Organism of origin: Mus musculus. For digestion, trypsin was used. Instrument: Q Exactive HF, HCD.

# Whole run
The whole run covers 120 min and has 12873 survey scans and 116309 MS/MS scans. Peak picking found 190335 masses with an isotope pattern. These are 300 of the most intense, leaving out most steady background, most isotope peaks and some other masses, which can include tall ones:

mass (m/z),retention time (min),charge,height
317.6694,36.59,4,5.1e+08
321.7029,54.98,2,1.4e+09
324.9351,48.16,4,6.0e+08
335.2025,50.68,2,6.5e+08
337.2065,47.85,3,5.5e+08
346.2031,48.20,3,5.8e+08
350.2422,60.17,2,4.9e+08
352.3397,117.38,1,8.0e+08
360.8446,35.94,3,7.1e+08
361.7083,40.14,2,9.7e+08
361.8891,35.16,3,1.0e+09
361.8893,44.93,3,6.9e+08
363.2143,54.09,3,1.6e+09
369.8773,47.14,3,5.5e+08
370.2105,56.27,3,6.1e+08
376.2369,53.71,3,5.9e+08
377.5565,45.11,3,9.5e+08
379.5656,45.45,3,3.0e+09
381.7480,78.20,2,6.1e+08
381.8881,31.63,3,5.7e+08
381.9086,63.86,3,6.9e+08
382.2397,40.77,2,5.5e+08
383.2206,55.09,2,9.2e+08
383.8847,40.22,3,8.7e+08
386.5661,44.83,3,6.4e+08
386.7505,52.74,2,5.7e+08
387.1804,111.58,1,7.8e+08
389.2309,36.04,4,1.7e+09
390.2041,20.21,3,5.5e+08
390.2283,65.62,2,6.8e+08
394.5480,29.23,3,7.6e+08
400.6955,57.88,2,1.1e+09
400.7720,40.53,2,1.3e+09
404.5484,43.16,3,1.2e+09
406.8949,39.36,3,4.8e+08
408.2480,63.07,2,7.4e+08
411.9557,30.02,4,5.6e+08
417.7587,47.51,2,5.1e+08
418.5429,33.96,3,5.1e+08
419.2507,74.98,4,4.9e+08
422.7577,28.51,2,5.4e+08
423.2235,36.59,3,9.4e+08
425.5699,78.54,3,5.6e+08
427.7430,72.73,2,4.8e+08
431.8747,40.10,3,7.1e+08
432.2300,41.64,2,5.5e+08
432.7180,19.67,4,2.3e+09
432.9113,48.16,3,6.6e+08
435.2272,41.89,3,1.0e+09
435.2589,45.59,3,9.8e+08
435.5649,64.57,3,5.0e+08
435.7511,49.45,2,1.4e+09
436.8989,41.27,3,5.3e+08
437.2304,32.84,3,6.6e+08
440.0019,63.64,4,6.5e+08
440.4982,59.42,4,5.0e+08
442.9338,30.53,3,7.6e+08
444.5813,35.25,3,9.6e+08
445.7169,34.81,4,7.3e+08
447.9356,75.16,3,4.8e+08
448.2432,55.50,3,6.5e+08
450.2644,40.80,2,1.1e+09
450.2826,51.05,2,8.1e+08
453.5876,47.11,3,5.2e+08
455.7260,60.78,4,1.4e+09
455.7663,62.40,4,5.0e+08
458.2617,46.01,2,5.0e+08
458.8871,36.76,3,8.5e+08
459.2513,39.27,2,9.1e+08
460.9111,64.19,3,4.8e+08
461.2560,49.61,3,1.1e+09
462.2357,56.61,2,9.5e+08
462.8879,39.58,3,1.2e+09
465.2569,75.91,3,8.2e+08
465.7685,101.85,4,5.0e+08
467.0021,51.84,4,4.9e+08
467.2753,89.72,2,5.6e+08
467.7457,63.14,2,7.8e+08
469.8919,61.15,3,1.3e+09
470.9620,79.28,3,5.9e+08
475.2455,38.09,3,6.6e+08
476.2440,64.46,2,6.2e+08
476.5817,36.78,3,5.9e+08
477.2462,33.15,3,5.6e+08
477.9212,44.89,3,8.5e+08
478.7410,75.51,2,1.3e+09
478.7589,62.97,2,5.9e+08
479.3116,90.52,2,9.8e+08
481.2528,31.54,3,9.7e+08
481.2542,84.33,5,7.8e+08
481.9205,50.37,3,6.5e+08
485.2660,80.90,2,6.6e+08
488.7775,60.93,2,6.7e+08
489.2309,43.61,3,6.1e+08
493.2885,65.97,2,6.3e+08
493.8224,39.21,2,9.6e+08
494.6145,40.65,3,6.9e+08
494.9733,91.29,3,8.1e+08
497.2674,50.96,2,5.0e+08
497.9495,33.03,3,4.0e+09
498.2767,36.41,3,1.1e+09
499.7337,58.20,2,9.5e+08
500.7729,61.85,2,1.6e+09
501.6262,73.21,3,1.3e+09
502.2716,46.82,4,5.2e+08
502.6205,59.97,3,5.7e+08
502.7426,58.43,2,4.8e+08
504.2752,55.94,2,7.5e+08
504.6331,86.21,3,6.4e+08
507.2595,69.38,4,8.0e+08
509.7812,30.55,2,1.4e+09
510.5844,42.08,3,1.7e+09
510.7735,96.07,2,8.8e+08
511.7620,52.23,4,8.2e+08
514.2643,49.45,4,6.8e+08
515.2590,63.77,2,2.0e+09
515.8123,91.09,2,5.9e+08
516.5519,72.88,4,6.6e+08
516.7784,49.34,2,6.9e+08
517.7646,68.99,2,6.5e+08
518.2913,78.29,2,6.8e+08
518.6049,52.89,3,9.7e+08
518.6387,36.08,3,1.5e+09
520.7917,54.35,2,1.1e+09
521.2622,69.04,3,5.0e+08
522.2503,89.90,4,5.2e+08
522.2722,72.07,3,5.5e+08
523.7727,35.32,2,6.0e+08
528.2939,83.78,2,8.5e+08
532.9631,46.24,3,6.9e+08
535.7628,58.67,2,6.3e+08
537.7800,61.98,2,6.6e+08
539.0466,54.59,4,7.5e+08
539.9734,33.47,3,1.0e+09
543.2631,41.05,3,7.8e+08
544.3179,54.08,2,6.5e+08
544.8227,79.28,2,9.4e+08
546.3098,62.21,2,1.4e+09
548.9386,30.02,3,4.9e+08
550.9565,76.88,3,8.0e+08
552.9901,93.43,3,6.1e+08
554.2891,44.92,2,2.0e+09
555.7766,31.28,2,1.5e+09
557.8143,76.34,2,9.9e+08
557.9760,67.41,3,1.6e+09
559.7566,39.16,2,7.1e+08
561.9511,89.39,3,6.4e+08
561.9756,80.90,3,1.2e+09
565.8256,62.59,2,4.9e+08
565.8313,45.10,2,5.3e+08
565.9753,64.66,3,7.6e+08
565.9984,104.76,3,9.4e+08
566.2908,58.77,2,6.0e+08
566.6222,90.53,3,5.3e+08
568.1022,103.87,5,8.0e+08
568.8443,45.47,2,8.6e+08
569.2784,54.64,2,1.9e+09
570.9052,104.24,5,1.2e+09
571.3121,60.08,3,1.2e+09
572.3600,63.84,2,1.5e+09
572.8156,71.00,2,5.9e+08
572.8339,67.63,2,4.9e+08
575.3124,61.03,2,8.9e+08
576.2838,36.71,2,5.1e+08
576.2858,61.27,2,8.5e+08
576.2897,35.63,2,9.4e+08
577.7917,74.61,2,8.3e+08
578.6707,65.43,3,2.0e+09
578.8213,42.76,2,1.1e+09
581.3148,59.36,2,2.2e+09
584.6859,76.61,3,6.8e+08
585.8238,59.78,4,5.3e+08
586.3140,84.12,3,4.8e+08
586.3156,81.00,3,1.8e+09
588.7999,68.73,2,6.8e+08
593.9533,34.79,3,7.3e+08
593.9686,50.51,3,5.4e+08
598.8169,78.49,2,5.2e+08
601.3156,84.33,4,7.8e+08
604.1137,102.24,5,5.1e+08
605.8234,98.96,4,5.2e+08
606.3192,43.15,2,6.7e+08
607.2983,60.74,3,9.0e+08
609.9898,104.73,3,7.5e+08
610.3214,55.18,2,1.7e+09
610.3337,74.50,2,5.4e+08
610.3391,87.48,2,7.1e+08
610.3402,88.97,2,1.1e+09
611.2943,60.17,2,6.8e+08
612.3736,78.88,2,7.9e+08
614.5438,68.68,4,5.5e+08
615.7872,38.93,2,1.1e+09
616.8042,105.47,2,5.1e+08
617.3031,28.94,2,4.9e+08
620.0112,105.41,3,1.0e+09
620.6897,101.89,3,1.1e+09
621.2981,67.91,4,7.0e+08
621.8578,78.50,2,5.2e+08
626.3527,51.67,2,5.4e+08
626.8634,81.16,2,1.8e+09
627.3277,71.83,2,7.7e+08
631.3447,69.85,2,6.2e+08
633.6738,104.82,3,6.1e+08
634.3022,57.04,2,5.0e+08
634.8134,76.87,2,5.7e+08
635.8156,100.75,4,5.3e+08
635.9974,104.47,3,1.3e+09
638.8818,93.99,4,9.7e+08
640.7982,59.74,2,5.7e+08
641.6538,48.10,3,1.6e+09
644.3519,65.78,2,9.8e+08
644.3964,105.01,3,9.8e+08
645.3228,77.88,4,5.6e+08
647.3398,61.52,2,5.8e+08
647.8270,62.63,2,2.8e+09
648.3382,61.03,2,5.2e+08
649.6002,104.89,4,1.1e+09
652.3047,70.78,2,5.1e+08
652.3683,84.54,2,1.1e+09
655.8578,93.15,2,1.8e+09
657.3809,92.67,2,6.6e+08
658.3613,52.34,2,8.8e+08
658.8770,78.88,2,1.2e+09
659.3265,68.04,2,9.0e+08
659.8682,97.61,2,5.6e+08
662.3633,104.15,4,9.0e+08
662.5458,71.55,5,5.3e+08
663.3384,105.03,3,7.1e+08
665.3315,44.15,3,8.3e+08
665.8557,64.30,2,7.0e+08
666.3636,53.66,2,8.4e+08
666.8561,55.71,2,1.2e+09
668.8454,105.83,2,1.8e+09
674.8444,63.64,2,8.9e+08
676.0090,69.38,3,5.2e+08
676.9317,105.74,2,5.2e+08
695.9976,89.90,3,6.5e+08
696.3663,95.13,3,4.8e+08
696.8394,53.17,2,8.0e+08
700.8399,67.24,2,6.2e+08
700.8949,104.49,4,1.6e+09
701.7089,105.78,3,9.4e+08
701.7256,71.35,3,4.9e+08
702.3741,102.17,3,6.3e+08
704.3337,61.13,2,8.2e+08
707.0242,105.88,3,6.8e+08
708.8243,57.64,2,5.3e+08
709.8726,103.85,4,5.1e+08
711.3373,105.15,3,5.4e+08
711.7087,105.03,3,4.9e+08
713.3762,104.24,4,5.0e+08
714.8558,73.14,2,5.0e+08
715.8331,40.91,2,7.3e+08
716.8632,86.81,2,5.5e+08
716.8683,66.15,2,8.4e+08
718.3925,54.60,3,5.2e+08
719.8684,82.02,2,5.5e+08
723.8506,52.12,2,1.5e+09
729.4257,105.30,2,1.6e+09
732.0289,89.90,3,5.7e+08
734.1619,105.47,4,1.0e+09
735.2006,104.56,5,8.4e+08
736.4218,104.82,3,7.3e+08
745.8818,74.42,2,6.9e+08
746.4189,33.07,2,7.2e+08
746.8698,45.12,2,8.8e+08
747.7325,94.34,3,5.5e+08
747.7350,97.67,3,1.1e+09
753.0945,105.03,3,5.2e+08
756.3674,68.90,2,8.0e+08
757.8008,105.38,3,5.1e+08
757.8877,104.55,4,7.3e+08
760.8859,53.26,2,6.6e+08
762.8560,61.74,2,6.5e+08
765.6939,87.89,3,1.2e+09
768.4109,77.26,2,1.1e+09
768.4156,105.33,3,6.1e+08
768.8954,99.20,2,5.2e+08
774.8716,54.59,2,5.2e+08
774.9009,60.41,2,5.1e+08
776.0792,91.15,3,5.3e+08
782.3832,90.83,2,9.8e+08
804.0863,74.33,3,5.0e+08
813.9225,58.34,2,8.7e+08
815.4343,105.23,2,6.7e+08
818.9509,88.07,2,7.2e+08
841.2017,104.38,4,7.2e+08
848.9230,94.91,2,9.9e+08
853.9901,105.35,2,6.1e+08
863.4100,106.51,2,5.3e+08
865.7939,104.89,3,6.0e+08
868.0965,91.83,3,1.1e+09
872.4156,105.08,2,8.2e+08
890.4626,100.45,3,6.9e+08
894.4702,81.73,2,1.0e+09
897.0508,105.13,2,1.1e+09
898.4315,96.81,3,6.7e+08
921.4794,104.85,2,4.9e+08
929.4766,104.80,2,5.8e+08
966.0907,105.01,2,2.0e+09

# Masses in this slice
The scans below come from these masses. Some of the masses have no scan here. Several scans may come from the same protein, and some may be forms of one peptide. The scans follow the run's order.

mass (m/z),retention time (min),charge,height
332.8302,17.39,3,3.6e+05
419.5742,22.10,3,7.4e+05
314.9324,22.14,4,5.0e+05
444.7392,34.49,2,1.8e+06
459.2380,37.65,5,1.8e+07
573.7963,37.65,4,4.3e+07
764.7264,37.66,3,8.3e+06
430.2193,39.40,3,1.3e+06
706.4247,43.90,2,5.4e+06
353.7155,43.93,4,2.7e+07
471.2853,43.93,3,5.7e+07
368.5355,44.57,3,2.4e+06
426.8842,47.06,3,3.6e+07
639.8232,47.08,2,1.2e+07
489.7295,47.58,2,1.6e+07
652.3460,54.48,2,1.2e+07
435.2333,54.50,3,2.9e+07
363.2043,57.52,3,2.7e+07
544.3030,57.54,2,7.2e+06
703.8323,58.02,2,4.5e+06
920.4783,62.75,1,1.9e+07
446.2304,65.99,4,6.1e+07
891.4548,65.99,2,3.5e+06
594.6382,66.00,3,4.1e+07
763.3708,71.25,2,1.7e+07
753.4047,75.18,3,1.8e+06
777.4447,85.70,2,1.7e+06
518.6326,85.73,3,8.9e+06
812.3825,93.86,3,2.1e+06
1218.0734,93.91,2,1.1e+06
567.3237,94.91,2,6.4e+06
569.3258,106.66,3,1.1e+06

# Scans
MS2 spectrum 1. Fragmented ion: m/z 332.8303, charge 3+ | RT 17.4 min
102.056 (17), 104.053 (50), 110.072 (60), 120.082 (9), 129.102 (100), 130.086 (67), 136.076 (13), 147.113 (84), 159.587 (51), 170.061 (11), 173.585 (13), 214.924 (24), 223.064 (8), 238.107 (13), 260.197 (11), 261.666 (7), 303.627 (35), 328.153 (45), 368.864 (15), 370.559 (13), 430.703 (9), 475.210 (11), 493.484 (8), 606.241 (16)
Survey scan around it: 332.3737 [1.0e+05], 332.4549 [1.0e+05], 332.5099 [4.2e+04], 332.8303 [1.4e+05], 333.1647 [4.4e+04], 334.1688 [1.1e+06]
Call: HAHEMMLK
ID confidence: secure
Next best: none
From: Syntaxin-binding protein 5 (Stxbp5, Q8K400)
Peak labels: 102.06 (immonium E), 104.05 (immonium M), 110.07 (immonium H), 129.10 (y1-H2O), 130.09 (y1-NH3), 147.11 (y1), 173.59 (b3++), 238.11 (b4++), 260.20 (y2), 303.63 (b5++), 328.15 (b3-H2O), 475.21 (b4), 606.24 (b5)

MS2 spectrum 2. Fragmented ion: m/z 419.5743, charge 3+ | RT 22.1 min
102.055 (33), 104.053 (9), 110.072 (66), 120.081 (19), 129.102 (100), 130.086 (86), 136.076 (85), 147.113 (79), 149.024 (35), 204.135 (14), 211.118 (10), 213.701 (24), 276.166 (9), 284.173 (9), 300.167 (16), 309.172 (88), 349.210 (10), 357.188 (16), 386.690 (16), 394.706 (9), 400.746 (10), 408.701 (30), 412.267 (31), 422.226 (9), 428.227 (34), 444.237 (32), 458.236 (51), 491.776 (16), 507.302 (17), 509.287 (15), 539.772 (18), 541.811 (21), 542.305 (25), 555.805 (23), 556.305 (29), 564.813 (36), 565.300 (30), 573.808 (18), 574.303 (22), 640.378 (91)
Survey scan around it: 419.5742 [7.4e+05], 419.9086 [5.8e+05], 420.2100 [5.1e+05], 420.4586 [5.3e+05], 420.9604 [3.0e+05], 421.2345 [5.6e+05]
Call: ARLALDERGQK
ID confidence: probable
Next best: none
From: Syntaxin-binding protein 5 (Stxbp5, Q8K400)
Peak labels: 102.06 (immonium E), 129.10 (y1-H2O), 130.09 (y1-NH3), 147.11 (y1), 211.12 (b2-NH3), 300.17 (y5-H2O++), 309.17 (y5++), 412.27 (b4), 491.78 (b9++), 555.81 (b10++), 556.31 (b10++ iso1), 640.38 (b6)

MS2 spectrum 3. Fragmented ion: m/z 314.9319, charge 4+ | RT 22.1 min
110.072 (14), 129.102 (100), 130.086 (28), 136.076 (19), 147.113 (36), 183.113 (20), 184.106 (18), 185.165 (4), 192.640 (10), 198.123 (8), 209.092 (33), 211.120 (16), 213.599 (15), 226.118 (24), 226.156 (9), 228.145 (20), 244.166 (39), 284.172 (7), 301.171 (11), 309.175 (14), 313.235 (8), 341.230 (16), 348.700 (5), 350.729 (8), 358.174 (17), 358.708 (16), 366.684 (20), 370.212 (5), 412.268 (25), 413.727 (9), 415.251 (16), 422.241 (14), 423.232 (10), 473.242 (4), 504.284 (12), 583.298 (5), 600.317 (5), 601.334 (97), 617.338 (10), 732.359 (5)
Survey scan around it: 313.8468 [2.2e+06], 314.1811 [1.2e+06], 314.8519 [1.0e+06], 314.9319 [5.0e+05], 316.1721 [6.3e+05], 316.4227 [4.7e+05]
The same neutral mass as scan 2, in a different charge state and at about the same time. The peaks in common include that scan's b4, y1 and y5++.
Call: ARLALDERGQK
ID confidence: secure
Next best: none
From: Syntaxin-binding protein 5 (Stxbp5, Q8K400)
Peak labels: 129.10 (y1-H2O), 130.09 (y1-NH3), 147.11 (y1), 198.12 (b4-NH3++), 211.12 (b2-NH3), 228.15 (b2), 309.18 (y5++), 313.24 (a3), 341.23 (b3), 358.17 (y6-NH3++), 366.68 (y6++), 412.27 (b4), 423.23 (y7++), 600.32 (y5-NH3), 617.34 (y5), 732.36 (y6)

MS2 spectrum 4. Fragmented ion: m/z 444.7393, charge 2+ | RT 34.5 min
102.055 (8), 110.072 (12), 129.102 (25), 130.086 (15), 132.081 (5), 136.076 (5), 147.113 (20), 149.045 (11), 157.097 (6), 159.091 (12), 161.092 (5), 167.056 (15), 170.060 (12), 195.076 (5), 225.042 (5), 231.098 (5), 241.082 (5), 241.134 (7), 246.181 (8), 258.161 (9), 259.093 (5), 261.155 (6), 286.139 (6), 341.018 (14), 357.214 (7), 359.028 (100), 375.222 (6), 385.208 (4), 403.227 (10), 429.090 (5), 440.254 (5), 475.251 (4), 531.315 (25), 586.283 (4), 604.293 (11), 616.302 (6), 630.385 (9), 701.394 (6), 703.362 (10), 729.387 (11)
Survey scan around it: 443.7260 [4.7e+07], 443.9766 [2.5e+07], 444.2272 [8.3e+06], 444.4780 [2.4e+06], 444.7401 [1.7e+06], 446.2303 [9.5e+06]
Call: EEVGVEVK
ID confidence: secure
Next best: none
From: F-box only protein 21 (Fbxo21, Q8VDH1)
Peak labels: 102.06 (a1), 129.10 (y1-H2O), 130.09 (y1-NH3), 147.11 (y1), 231.10 (a2), 241.08 (b2-H2O), 246.18 (y2), 259.09 (b2), 286.14 (int(EVG)), 357.21 (y3-H2O), 375.22 (y3), 385.21 (int(EVGV)), 531.32 (y5), 630.39 (y6)

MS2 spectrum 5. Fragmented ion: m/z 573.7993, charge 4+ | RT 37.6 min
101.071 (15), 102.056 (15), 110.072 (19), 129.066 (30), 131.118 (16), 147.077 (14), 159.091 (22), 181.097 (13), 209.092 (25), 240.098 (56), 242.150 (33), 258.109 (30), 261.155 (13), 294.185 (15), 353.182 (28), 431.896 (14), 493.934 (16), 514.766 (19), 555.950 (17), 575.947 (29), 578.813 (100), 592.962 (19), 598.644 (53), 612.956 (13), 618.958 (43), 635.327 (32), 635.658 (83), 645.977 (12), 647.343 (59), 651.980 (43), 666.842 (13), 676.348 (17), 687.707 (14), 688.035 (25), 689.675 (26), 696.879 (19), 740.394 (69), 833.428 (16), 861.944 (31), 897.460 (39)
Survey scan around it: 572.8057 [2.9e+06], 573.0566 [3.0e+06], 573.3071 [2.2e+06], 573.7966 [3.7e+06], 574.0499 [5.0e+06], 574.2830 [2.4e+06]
Call: EQLQAGWSVHPGAQTDRQRK
ID confidence: probable
Next best: none
From: Rabphilin-3A (Rph3a, P47708)
Peak labels: 101.07 (immonium Q), 102.06 (a1), 110.07 (immonium H), 129.07 (int(AG)), 159.09 (immonium W), 240.10 (b2-H2O), 242.15 (int(QL)), 258.11 (b2), 294.19 (y4++), 353.18 (b3-H2O), 431.90 (y11+++), 493.93 (y13+++), 555.95 (y14+++), 578.81 (y10++), 598.64 (y16+++), 647.34 (y11++), 696.88 (y12++), 740.39 (y13++), 833.43 (y14++), 861.94 (y15++), 897.46 (y16++)

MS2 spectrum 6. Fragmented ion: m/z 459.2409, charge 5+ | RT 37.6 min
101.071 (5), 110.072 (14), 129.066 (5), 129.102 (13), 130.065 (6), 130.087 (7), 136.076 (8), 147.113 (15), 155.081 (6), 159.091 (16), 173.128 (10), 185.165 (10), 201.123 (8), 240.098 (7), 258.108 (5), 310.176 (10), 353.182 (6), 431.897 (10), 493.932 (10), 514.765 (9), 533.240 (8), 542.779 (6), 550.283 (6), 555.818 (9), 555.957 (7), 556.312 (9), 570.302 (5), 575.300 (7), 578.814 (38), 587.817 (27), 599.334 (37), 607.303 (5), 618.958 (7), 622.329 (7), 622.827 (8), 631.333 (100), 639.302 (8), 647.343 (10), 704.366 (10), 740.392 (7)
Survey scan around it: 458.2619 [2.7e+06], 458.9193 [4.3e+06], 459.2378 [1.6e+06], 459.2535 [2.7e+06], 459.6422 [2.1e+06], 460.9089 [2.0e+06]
The same neutral mass as scan 5, at another charge and at about the same time. Recurring here: that scan's b2, y10++, y11++, y11+++, y13++, y13+++ and y14+++.
Call: EQLQAGWSVHPGAQTDRQRK
ID confidence: probable
Next best: none
From: Rabphilin-3A (Rph3a, P47708)
Peak labels: 101.07 (immonium Q), 110.07 (immonium H), 129.10 (y1-H2O), 130.09 (y1-NH3), 147.11 (y1), 159.09 (immonium W), 240.10 (b2-H2O), 258.11 (b2), 353.18 (b3-H2O), 431.90 (y11+++), 493.93 (y13+++), 555.96 (y14+++), 570.30 (y10-NH3++), 578.81 (y10++), 647.34 (y11++), 740.39 (y13++)

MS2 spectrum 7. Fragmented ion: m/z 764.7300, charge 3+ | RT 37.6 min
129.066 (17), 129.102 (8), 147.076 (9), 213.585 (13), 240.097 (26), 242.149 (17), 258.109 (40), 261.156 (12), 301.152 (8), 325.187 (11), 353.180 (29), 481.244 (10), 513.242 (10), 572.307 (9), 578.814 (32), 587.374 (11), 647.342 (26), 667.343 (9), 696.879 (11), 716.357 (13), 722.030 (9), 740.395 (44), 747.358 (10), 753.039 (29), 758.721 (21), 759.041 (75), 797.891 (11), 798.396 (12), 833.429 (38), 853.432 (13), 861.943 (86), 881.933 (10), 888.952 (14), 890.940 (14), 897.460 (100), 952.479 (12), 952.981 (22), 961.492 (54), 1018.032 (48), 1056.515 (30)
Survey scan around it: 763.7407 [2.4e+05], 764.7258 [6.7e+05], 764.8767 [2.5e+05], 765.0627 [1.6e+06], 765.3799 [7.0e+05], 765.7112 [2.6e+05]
The same neutral mass as scan 6, at another charge and at about the same time. Shared peaks include scan 6's b2, y10++, y11++ and y13++.
Call: EQLQAGWSVHPGAQTDRQRK
ID confidence: secure
Next best: none
From: Rabphilin-3A (Rph3a, P47708)
Peak labels: 129.07 (int(AG)), 129.10 (y1-H2O), 240.10 (b2-H2O), 242.15 (int(QL)), 258.11 (b2), 301.15 (int(AQT)), 353.18 (b3-H2O), 481.24 (b4-H2O), 578.81 (y10++), 587.37 (y4), 647.34 (y11++), 696.88 (y12++), 740.40 (y13++), 758.72 (precursor-H2O+++), 833.43 (y14++), 853.43 (y15-NH3++), 861.94 (y15++), 888.95 (y16-NH3++), 897.46 (y16++), 952.48 (y17-H2O++), 952.98 (y17-NH3++), 961.49 (y17++), 1018.03 (y18++)

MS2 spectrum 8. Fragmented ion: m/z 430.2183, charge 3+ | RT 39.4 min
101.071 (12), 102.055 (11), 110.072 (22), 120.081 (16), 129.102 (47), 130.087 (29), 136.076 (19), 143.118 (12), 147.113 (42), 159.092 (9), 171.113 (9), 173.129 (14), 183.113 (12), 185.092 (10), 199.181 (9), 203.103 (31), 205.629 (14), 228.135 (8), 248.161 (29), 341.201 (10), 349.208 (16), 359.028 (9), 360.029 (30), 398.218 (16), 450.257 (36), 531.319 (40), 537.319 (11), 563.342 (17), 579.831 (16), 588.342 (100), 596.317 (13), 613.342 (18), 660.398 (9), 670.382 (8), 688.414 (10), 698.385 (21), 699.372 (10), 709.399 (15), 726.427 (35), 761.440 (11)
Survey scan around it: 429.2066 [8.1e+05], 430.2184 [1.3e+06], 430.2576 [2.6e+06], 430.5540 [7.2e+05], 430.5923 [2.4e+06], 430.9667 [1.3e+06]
Call: TVRHGFPYQPS
ID confidence: favoured
Next best: none
From: Syntaxin-binding protein 5 (Stxbp5, Q8K400), if the peptide is right
Peak labels: 101.07 (immonium Q), 110.07 (immonium H), 120.08 (immonium F), 136.08 (immonium Y), 173.13 (a2), 183.11 (b2-H2O), 185.09 (y2-H2O), 203.10 (y2), 398.22 (b7++), 670.38 (a6), 698.39 (b6)

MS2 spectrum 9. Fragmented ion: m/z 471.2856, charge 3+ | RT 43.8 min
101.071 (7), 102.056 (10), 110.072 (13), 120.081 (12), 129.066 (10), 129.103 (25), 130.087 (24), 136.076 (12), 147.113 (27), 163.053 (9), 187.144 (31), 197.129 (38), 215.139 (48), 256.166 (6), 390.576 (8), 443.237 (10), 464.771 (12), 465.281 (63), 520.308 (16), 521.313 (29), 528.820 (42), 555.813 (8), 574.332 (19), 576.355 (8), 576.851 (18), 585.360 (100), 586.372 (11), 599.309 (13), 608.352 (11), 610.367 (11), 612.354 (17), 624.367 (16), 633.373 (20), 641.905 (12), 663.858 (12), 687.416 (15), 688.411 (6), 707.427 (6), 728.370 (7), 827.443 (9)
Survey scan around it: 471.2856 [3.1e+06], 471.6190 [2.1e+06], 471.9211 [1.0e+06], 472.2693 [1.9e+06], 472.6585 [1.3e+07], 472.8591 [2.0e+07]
Call: EIINRVIARAEK
ID confidence: secure
Next best: none
From: Rabphilin-3A (Rph3a, P47708)
Peak labels: 102.06 (a1), 129.10 (y1-H2O), 130.09 (y1-NH3), 147.11 (y1), 215.14 (a2), 390.58 (y10+++), 465.28 (precursor-H2O+++), 520.31 (y9-NH3++), 528.82 (y9++), 574.33 (y5), 576.36 (y10-H2O++), 576.85 (y10-NH3++), 585.36 (y10++), 608.35 (b5-H2O), 624.37 (b11-H2O++), 633.37 (b11++), 641.91 (y11++), 687.42 (y6), 707.43 (b6-H2O)

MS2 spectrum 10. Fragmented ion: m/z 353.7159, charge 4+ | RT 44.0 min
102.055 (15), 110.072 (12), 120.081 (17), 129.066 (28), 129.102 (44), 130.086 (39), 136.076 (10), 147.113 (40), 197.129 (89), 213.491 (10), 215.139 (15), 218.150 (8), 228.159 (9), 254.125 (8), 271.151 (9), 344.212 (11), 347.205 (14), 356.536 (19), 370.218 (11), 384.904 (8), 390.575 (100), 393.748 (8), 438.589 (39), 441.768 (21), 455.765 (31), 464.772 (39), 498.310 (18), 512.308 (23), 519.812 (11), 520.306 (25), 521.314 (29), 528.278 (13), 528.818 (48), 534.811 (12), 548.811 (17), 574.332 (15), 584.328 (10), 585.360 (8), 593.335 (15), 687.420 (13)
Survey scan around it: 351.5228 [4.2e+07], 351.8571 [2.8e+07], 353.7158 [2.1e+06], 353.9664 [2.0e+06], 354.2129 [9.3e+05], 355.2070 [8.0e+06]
Same neutral mass as scan 9, in a different charge state and at about the same time. The peaks in common include scan 9's y1, y5, y6, y9++, y10++ and y10+++.
Call: EIINRVIARAEK
ID confidence: secure
Next best: none
From: Rabphilin-3A (Rph3a, P47708)
Peak labels: 102.06 (a1), 129.10 (y1-H2O), 130.09 (y1-NH3), 147.11 (y1), 215.14 (a2), 344.21 (y6++), 370.22 (int(NRV)), 390.58 (y10+++), 393.75 (y7++), 519.81 (y9-H2O++), 520.31 (y9-NH3++), 528.82 (y9++), 574.33 (y5), 585.36 (y10++), 687.42 (y6)

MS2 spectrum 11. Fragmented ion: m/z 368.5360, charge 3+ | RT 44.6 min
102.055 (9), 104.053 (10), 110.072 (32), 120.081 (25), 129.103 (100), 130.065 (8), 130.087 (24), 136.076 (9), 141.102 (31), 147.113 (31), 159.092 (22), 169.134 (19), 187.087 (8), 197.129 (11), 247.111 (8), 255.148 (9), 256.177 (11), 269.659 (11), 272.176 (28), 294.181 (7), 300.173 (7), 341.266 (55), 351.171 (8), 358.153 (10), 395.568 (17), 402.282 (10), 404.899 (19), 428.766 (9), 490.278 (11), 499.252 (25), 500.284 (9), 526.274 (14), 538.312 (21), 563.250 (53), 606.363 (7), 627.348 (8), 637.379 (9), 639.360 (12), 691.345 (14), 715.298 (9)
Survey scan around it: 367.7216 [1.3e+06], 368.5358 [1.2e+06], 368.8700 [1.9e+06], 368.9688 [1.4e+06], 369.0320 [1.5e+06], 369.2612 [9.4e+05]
Call: LWLKPDM(ox)GK
ID confidence: secure
Next best: none
From: Rabphilin-3A (Rph3a, P47708)
Peak labels: 104.05 (immonium M), 129.10 (y1-H2O), 130.09 (y1-NH3), 147.11 (y1), 159.09 (immonium W), 272.18 (a2), 300.17 (b2), 351.17 (y3), 499.25 (y5-CH4SO), 563.25 (y5), 627.35 (y6-CH4SO), 691.35 (y6)

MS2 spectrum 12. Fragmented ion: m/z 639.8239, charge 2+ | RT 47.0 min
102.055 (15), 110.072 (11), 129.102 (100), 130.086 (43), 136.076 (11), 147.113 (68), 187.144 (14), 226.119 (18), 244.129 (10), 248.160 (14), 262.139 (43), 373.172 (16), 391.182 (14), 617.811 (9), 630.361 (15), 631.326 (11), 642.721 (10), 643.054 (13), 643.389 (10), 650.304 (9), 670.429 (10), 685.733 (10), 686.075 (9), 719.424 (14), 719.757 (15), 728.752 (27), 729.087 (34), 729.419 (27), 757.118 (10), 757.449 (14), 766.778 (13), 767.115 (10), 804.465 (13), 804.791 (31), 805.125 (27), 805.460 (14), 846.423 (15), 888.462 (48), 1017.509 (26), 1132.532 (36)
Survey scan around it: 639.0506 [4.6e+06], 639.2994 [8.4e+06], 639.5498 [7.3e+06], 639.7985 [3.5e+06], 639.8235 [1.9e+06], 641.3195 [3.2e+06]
Call: TLRISVCDEDK
ID confidence: probable
Next best: none
From: Rabphilin-3A (Rph3a, P47708) (or a close relative)
Peak labels: 102.06 (immonium E), 129.10 (y1-H2O), 130.09 (y1-NH3), 147.11 (y1), 187.14 (a2), 244.13 (y2-H2O), 262.14 (y2), 373.17 (y3-H2O), 391.18 (y3), 670.43 (b6), 888.46 (b8), 1017.51 (b9), 1132.53 (b10)

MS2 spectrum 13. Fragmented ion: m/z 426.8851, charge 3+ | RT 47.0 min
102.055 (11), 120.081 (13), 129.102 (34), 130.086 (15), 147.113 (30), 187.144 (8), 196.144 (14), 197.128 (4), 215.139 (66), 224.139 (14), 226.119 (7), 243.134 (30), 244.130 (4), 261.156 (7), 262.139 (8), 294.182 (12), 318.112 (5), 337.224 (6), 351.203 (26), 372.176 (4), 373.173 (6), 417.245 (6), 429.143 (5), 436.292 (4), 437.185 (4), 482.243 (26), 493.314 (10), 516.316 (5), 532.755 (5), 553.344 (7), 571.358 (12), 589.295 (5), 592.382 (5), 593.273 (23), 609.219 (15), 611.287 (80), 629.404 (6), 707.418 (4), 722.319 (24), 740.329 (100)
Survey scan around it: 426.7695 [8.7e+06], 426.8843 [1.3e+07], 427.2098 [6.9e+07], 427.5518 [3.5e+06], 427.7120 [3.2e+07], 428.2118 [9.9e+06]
Call: TLRISVCDEDK
ID confidence: secure
Next best: none
From: Rabphilin-3A (Rph3a, P47708) (or a close relative)
Peak labels: 102.06 (immonium E), 129.10 (y1-H2O), 130.09 (y1-NH3), 147.11 (y1), 187.14 (a2), 197.13 (b2-H2O), 215.14 (b2), 244.13 (y2-H2O), 262.14 (y2), 318.11 (int(VCD)), 373.17 (y3-H2O), 532.76 (y9++), 553.34 (b5-H2O), 571.36 (b5), 589.30 (y10++), 609.22 (y5)

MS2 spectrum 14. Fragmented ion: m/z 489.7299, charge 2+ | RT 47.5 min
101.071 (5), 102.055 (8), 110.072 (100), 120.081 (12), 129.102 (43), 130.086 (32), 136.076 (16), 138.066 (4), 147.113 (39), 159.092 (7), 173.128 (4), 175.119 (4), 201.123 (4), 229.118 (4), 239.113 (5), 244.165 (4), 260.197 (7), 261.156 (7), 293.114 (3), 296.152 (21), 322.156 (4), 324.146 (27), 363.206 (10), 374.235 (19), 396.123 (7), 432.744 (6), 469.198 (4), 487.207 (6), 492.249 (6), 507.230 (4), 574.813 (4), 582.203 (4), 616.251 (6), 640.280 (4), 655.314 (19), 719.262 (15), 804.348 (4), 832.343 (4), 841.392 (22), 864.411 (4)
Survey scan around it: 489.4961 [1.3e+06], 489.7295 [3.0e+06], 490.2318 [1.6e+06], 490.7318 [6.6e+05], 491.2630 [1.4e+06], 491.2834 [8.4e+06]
Call: HWYECLK
ID confidence: secure
Next best: none
From: Rabphilin-3A (Rph3a, P47708)
Peak labels: 102.06 (immonium E), 110.07 (immonium H), 129.10 (y1-H2O), 130.09 (y1-NH3), 136.08 (immonium Y), 147.11 (y1), 159.09 (immonium W), 260.20 (y2), 293.11 (int(YE)), 296.15 (a2), 324.15 (b2), 363.21 (y3), 396.12 (int(YEC)), 469.20 (b3-H2O), 487.21 (b3), 492.25 (y4), 582.20 (int(WYEC)), 616.25 (b4), 655.31 (y5), 719.26 (b5), 804.35 (a6), 832.34 (b6), 841.39 (y6)

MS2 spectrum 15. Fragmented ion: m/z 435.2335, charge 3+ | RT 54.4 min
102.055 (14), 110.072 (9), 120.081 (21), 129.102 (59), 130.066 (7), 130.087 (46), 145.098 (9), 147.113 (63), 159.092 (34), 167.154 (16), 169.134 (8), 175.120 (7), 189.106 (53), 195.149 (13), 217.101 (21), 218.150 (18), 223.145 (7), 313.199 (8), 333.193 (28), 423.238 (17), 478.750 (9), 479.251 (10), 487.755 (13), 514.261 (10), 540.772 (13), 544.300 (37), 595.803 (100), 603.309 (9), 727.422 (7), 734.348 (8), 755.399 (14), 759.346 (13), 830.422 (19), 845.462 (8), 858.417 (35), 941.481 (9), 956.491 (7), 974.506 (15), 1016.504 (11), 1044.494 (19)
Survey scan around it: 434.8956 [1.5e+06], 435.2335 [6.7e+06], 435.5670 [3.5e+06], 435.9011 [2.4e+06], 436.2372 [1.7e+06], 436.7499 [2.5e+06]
Call: ICLEQREVWK
ID confidence: secure
Next best: none
From: Rabphilin-3A (Rph3a, P47708)
Peak labels: 102.06 (immonium E), 129.10 (y1-H2O), 130.09 (y1-NH3), 147.11 (y1), 159.09 (immonium W), 189.11 (a2), 217.10 (b2), 333.19 (y2), 423.24 (y6++), 478.75 (y7-H2O++), 479.25 (y7-NH3++), 487.76 (y7++), 544.30 (y8++), 595.80 (y9++), 845.46 (y6), 956.49 (y7-H2O), 974.51 (y7)

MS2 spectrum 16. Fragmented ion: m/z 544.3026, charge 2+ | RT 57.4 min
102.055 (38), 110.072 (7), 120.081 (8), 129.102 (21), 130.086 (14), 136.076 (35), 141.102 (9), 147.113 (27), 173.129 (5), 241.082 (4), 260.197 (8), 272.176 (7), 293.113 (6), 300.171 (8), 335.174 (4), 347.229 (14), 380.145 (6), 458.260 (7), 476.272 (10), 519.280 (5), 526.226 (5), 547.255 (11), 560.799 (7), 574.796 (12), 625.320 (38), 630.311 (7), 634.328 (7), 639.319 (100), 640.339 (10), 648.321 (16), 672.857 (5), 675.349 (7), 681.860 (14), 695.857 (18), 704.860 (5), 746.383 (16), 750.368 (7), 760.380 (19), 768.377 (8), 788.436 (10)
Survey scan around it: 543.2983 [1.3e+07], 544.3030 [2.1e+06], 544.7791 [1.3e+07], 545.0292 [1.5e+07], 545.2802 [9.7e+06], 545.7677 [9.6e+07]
Relative to scan 11, this peptide measures about 16.00 Da lighter. Shared peaks include that scan's b2 and y1. Moved by the same mass: scan 11's y3 to 335.17, y5 to 547.26, y6 to 675.35.
Call: LWLKPDMGK
ID confidence: secure
Next best: none
From: Rabphilin-3A (Rph3a, P47708)
Peak labels: 129.10 (y1-H2O), 130.09 (y1-NH3), 147.11 (y1), 272.18 (a2), 300.17 (b2), 335.17 (y3), 547.26 (y5), 675.35 (y6), 788.44 (y7)

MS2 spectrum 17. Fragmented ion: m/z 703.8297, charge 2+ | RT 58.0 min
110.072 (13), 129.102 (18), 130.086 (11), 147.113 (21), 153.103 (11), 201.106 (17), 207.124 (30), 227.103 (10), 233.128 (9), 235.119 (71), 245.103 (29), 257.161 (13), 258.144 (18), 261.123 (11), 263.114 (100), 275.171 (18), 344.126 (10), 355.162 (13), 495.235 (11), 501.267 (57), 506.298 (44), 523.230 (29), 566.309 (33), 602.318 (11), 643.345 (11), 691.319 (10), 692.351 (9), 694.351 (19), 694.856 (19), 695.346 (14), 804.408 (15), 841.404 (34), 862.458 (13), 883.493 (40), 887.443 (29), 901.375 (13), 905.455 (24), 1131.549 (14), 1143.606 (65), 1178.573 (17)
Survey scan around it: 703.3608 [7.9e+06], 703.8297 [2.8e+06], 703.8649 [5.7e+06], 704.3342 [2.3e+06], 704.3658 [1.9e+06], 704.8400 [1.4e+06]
Call: PMDSNGLADPYVK
ID confidence: probable
Next best: none
From: Rabphilin-3A (Rph3a, P47708)
Peak labels: 129.10 (y1-H2O), 130.09 (y1-NH3), 147.11 (y1), 201.11 (a2), 344.13 (b3), 506.30 (y4), 692.35 (y6), 862.46 (y8), 901.38 (b9), 1178.57 (y11)

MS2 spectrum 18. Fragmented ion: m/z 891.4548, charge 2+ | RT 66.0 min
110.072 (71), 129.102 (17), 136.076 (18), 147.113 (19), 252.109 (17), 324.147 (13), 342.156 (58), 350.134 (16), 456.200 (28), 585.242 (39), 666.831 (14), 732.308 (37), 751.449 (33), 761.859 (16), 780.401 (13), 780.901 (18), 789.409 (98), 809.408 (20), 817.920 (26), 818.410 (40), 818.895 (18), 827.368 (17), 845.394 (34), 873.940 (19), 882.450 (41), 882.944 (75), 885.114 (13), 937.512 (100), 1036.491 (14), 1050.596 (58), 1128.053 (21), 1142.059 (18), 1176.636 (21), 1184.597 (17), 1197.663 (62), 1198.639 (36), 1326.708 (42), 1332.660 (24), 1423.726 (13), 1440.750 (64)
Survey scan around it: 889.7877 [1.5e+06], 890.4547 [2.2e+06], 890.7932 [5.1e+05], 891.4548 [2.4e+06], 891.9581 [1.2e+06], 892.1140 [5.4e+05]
Call: FGHNEFIGETRFSLK
ID confidence: secure
Next best: none
From: Rabphilin-3A (Rph3a, P47708)
Peak labels: 110.07 (immonium H), 129.10 (y1-H2O), 147.11 (y1), 252.11 (int(HN)), 324.15 (b3-H2O), 342.16 (b3), 456.20 (b4), 585.24 (b5), 732.31 (b6), 751.45 (y6), 761.86 (b13++), 780.40 (y13-H2O++), 780.90 (y13-NH3++), 789.41 (y13++), 817.92 (y14++), 845.39 (b7), 882.45 (precursor-H2O++), 882.94 (precursor-NH3++), 937.51 (y8), 1050.60 (y9), 1197.66 (y10), 1326.71 (y11), 1423.73 (y12-NH3), 1440.75 (y12)

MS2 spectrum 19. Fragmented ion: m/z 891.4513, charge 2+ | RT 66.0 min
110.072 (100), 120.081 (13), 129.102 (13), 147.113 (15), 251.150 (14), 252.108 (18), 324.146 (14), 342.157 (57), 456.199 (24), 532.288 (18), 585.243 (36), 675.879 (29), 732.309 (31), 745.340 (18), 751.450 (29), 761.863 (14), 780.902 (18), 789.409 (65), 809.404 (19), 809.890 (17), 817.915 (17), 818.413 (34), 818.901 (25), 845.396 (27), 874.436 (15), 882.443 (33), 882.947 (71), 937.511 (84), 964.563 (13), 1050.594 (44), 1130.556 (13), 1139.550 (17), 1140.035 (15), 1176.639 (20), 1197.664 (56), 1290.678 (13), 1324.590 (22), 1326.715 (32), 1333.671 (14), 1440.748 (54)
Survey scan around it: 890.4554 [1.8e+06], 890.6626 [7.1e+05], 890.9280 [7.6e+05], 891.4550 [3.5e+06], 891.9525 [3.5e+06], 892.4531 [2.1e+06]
Same precursor as scan 18 and at about the same time. Recurring here: scan 18's y6, y8, y9, y10, y11, y12, y13++ and y14++.
Call: FGHNEFIGETRFSLK
ID confidence: secure
Next best: none
From: Rabphilin-3A (Rph3a, P47708)
Peak labels: 110.07 (immonium H), 120.08 (immonium F), 129.10 (y1-H2O), 147.11 (y1), 252.11 (int(HN)), 324.15 (b3-H2O), 342.16 (b3), 456.20 (b4), 585.24 (b5), 732.31 (b6), 751.45 (y6), 761.86 (b13++), 780.90 (y13-NH3++), 789.41 (y13++), 809.89 (b14-NH3++), 817.92 (y14++), 845.40 (b7), 882.44 (precursor-H2O++), 882.95 (precursor-NH3++), 937.51 (y8), 1050.59 (y9), 1197.66 (y10), 1326.72 (y11), 1440.75 (y12)

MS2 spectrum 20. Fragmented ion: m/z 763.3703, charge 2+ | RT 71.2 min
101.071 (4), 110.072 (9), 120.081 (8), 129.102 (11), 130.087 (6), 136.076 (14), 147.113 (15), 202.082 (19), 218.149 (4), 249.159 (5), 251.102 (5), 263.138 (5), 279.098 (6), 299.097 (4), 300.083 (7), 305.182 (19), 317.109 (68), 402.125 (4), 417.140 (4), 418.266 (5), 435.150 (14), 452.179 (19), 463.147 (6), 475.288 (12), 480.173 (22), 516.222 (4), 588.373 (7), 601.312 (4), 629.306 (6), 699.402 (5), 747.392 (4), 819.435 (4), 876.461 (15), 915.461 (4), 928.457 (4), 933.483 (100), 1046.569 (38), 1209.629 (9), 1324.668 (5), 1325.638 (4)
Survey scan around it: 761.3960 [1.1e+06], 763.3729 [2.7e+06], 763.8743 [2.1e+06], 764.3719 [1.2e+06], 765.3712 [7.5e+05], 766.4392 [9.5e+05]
Call: SNDYIGGCQLGISAK
ID confidence: secure
Next best: none
From: Rabphilin-3A (Rph3a, P47708)
Peak labels: 101.07 (immonium Q), 129.10 (y1-H2O), 130.09 (y1-NH3), 136.08 (immonium Y), 147.11 (y1), 202.08 (b2), 218.15 (y2), 251.10 (int(DY-CO)), 279.10 (int(DY)), 299.10 (b3-H2O), 300.08 (b3-NH3), 305.18 (y3), 317.11 (b3), 418.27 (y4), 452.18 (a4), 463.15 (b4-NH3), 475.29 (y5), 480.17 (b4), 588.37 (y6), 699.40 (y7-NH3), 819.44 (y8), 876.46 (y9), 933.48 (y10), 1046.57 (y11), 1209.63 (y12), 1324.67 (y13)

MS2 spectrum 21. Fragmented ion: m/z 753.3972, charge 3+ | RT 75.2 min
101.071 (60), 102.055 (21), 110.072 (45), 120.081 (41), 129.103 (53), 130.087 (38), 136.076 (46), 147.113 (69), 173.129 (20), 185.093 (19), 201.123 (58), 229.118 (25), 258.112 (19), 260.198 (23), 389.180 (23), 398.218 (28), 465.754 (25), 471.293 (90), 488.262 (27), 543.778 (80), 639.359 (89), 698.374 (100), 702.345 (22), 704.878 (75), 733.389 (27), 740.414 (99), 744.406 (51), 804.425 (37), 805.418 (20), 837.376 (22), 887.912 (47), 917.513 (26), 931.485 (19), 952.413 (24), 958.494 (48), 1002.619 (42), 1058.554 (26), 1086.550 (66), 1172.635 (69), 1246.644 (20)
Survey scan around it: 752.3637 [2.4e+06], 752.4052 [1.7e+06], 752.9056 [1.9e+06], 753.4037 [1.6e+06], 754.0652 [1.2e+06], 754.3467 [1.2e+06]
Call: TVRHGFPYQPSALAFDPVQK
ID confidence: secure
Next best: none
From: Syntaxin-binding protein 5 (Stxbp5, Q8K400)
Peak labels: 101.07 (immonium Q), 110.07 (immonium H), 120.08 (immonium F), 129.10 (y1-H2O), 130.09 (y1-NH3), 136.08 (immonium Y), 147.11 (y1), 173.13 (a2), 185.09 (int(PS)), 201.12 (b2), 389.18 (int(PYQ)), 398.22 (b7++), 471.29 (y4), 543.78 (b9++), 698.37 (b6), 733.39 (y6), 804.43 (y7), 917.51 (y8), 958.49 (b8), 1058.55 (y10-NH3), 1086.55 (b9), 1172.64 (y11)

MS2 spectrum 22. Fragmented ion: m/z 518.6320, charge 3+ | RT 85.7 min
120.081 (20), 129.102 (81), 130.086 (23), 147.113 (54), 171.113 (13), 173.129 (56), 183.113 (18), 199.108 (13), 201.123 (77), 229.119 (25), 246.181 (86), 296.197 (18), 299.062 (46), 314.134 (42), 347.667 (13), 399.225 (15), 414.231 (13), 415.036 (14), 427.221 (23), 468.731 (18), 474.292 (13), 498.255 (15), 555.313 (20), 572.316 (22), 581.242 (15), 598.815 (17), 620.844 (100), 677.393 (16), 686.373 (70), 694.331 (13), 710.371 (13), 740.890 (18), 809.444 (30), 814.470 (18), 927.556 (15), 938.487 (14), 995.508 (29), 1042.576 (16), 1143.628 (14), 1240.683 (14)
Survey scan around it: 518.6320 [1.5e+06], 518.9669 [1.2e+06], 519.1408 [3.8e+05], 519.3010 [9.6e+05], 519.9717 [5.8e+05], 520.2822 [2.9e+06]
Call: LSLPTDLKPDLDVK
ID confidence: secure
Next best: none
From: Syntaxin-binding protein 5 (Stxbp5, Q8K400)
Peak labels: 129.10 (y1-H2O), 130.09 (y1-NH3), 147.11 (y1), 171.11 (int(PT-CO)), 173.13 (a2), 183.11 (b2-H2O), 199.11 (int(PT)), 201.12 (b2), 229.12 (int(DL)), 246.18 (y2), 296.20 (b3-H2O), 314.13 (int(PTD)), 399.23 (y7-NH3++), 414.23 (y11+++), 427.22 (int(LPTD)), 474.29 (y4), 555.31 (int(PTDLK)), 572.32 (y10++), 620.84 (y11++), 677.39 (y12++), 686.37 (y6), 814.47 (y7), 927.56 (y8), 1042.58 (y9), 1143.63 (y10), 1240.68 (y11)

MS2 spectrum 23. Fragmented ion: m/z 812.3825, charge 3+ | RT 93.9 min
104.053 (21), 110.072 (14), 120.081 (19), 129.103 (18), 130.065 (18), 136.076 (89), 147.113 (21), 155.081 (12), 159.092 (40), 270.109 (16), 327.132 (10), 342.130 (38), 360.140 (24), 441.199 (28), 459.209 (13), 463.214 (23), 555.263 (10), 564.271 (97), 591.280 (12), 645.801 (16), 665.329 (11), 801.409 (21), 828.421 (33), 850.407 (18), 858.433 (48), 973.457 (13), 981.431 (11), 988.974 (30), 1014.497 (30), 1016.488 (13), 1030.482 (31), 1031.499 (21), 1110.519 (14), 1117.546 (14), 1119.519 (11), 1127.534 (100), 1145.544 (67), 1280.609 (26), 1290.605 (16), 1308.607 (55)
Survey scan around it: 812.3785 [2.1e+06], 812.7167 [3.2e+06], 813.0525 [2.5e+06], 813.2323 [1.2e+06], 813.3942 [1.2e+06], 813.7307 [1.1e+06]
Call: (ac)-TDTVVNRWMYPGDGPLQSNDK
ID confidence: secure
Next best: none
From: Rabphilin-3A (Rph3a, P47708)
Peak labels: 104.05 (immonium M), 129.10 (y1-H2O), 136.08 (immonium Y), 147.11 (y1), 155.08 (int(PG)), 159.09 (immonium W), 270.11 (int(PGD)), 327.13 (int(PGDG)), 342.13 (b3-H2O), 360.14 (b3), 441.20 (b4-H2O), 459.21 (b4), 463.21 (y4), 555.26 (y11-H2O++), 564.27 (y11++), 591.28 (y5), 645.80 (y12++), 801.41 (y7), 828.42 (b7), 858.43 (y8), 973.46 (y9), 988.97 (y17++), 1014.50 (b8), 1030.48 (y10), 1117.55 (a9), 1127.53 (y11), 1145.54 (b9), 1280.61 (a10), 1290.61 (y12), 1308.61 (b10)

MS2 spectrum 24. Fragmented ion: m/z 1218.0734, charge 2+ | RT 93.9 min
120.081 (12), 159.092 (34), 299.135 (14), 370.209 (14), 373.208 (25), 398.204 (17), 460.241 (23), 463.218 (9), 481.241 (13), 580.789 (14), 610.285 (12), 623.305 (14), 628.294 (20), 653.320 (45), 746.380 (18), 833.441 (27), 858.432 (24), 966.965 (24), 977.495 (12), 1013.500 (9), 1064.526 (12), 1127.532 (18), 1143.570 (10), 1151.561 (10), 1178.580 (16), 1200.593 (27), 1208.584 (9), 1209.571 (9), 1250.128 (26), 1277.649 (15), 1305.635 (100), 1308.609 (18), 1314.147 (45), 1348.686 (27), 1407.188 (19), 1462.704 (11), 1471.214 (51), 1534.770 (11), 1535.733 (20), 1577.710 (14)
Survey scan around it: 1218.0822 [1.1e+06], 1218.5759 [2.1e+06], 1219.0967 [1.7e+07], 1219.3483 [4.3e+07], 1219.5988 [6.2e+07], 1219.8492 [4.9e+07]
The same neutral mass as scan 23, at another charge and at about the same time. Shared peaks include that scan's b10, y4, y8 and y11.
Call: (ac)-TDTVVNRWMYPGDGPLQSNDK
ID confidence: uncertain
Next best: none
From: Rabphilin-3A (Rph3a, P47708), if the peptide is right
Peak labels: 159.09 (immonium W), 463.22 (y4), 858.43 (y8), 1127.53 (y11), 1209.57 (precursor-NH3++), 1308.61 (b10), 1462.70 (b12), 1577.71 (b13)

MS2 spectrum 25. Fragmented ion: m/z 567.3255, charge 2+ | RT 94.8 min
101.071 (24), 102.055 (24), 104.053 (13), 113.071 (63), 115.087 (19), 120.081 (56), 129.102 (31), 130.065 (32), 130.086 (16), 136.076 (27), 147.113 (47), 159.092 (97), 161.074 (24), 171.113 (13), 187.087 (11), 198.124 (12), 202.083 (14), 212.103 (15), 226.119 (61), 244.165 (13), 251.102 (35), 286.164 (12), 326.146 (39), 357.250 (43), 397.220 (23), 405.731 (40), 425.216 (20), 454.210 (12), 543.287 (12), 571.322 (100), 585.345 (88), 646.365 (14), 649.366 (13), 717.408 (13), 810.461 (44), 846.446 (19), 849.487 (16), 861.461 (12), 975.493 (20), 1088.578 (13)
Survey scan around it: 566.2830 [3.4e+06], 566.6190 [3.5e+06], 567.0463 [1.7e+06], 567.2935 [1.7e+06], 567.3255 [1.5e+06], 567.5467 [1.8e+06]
Call: (pyro)-QVLPQPMPIK
ID confidence: secure
Next best: none
From: Rabphilin-3A (Rph3a, P47708)
Peak labels: 101.07 (immonium Q), 104.05 (immonium M), 129.10 (y1-H2O), 130.09 (y1-NH3), 147.11 (y1), 357.25 (y3), 397.22 (y7-NH3++), 405.73 (y7++), 454.21 (int(PQPM)), 585.35 (y5), 810.46 (y7)
Likely also present: GMQIRYNVSQLEEWLRDK/4 at m/z 567.04, with 717.41 (y5), 846.45 (y6), 975.49 (y7), 1088.58 (y8)

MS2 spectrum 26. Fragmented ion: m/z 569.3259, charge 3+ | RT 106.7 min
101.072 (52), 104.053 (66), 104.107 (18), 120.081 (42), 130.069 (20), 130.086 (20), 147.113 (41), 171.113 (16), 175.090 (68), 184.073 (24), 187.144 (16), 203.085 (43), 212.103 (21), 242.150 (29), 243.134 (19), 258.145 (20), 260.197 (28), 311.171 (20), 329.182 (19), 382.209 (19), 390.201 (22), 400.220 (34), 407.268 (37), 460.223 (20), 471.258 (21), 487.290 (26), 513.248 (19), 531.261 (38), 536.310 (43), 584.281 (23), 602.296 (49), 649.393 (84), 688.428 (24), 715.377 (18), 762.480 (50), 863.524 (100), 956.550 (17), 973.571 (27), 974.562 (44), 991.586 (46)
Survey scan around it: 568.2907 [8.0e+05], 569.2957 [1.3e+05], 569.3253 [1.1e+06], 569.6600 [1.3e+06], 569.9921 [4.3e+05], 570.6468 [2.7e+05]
Call: MASAVAAIQTLLEFLK
ID confidence: secure
Next best: none
From: Translation initiation factor eIF2B subunit alpha (Eif2b1, Q99LC8)
Peak labels: 101.07 (immonium Q), 104.05 (immonium M), 120.08 (immonium F), 130.09 (y1-NH3), 147.11 (y1), 171.11 (int(AV)), 175.09 (a2), 203.09 (b2), 242.15 (int(IQ)), 243.13 (int(LE)), 258.15 (int(SAV)), 260.20 (y2), 329.18 (int(ASAV)), 390.20 (int(LEF)), 407.27 (y3), 460.22 (b5), 487.29 (y8-H2O++), 513.25 (b6-H2O), 531.26 (b6), 536.31 (y4), 584.28 (b7-H2O), 602.30 (b7), 649.39 (y5), 715.38 (b8), 762.48 (y6), 863.52 (y7), 973.57 (y8-H2O), 974.56 (y8-NH3), 991.59 (y8)

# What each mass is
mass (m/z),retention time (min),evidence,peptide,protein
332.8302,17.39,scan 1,HAHEMMLK,Stxbp5
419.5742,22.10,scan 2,ARLALDERGQK,Stxbp5
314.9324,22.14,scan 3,ARLALDERGQK,Stxbp5
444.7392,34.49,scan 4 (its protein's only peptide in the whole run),EEVGVEVK,Fbxo21 (rests on one peptide)
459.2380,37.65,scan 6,EQLQAGWSVHPGAQTDRQRK,Rph3a
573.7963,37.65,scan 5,EQLQAGWSVHPGAQTDRQRK,Rph3a
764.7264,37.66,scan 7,EQLQAGWSVHPGAQTDRQRK,Rph3a
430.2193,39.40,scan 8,TVRHGFPYQPS (uncertain),"Stxbp5, if the peptide is right"
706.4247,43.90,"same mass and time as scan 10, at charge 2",EIINRVIARAEK,Rph3a
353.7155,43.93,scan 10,EIINRVIARAEK,Rph3a
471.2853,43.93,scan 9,EIINRVIARAEK,Rph3a
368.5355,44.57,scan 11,LWLKPDM(ox)GK,Rph3a
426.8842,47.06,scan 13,TLRISVCDEDK,Rph3a (or a close relative)
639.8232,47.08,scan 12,TLRISVCDEDK,Rph3a (or a close relative)
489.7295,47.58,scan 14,HWYECLK,Rph3a
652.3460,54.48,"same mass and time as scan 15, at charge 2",ICLEQREVWK,Rph3a
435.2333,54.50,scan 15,ICLEQREVWK,Rph3a
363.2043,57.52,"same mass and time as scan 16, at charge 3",LWLKPDMGK,Rph3a
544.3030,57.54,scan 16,LWLKPDMGK,Rph3a
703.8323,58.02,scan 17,PMDSNGLADPYVK,Rph3a
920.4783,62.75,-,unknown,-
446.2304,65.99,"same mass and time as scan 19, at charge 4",FGHNEFIGETRFSLK,Rph3a
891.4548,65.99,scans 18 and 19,FGHNEFIGETRFSLK,Rph3a
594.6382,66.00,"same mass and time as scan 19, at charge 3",FGHNEFIGETRFSLK,Rph3a
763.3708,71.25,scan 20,SNDYIGGCQLGISAK,Rph3a
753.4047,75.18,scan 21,TVRHGFPYQPSALAFDPVQK,Stxbp5
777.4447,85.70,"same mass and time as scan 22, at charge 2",LSLPTDLKPDLDVK,Stxbp5
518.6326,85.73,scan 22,LSLPTDLKPDLDVK,Stxbp5
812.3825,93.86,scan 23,(ac)-TDTVVNRWMYPGDGPLQSNDK,Rph3a
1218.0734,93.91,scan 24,(ac)-TDTVVNRWMYPGDGPLQSNDK (uncertain),"Rph3a, if the peptide is right"
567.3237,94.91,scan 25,(pyro)-QVLPQPMPIK,Rph3a
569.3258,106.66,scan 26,MASAVAAIQTLLEFLK,Eif2b1

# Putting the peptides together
- Scans 1, 2, 3, 21 and 22: 4 peptides of Syntaxin-binding protein 5 (Stxbp5, Q8K400). These scans cover residues 52-71, 759-772, 1105-1115 and 1136-1143 of its 1152 residues. Scan 8 may belong here too.
- Scans 5, 6, 7, 9, 10, 11, 12, 13, 14, 15, 16, 17, 18, 19, 20, 23 and 25: 11 peptides of Rabphilin-3A (Rph3a, P47708). These scans cover residues 2-42, 52-63, 139-148, 161-170, 408-420, 464-489, 579-587, 634-648 and 654-660 of its 681 residues. 1 of the peptides could also come from a close relative. Scan 24 may belong here too.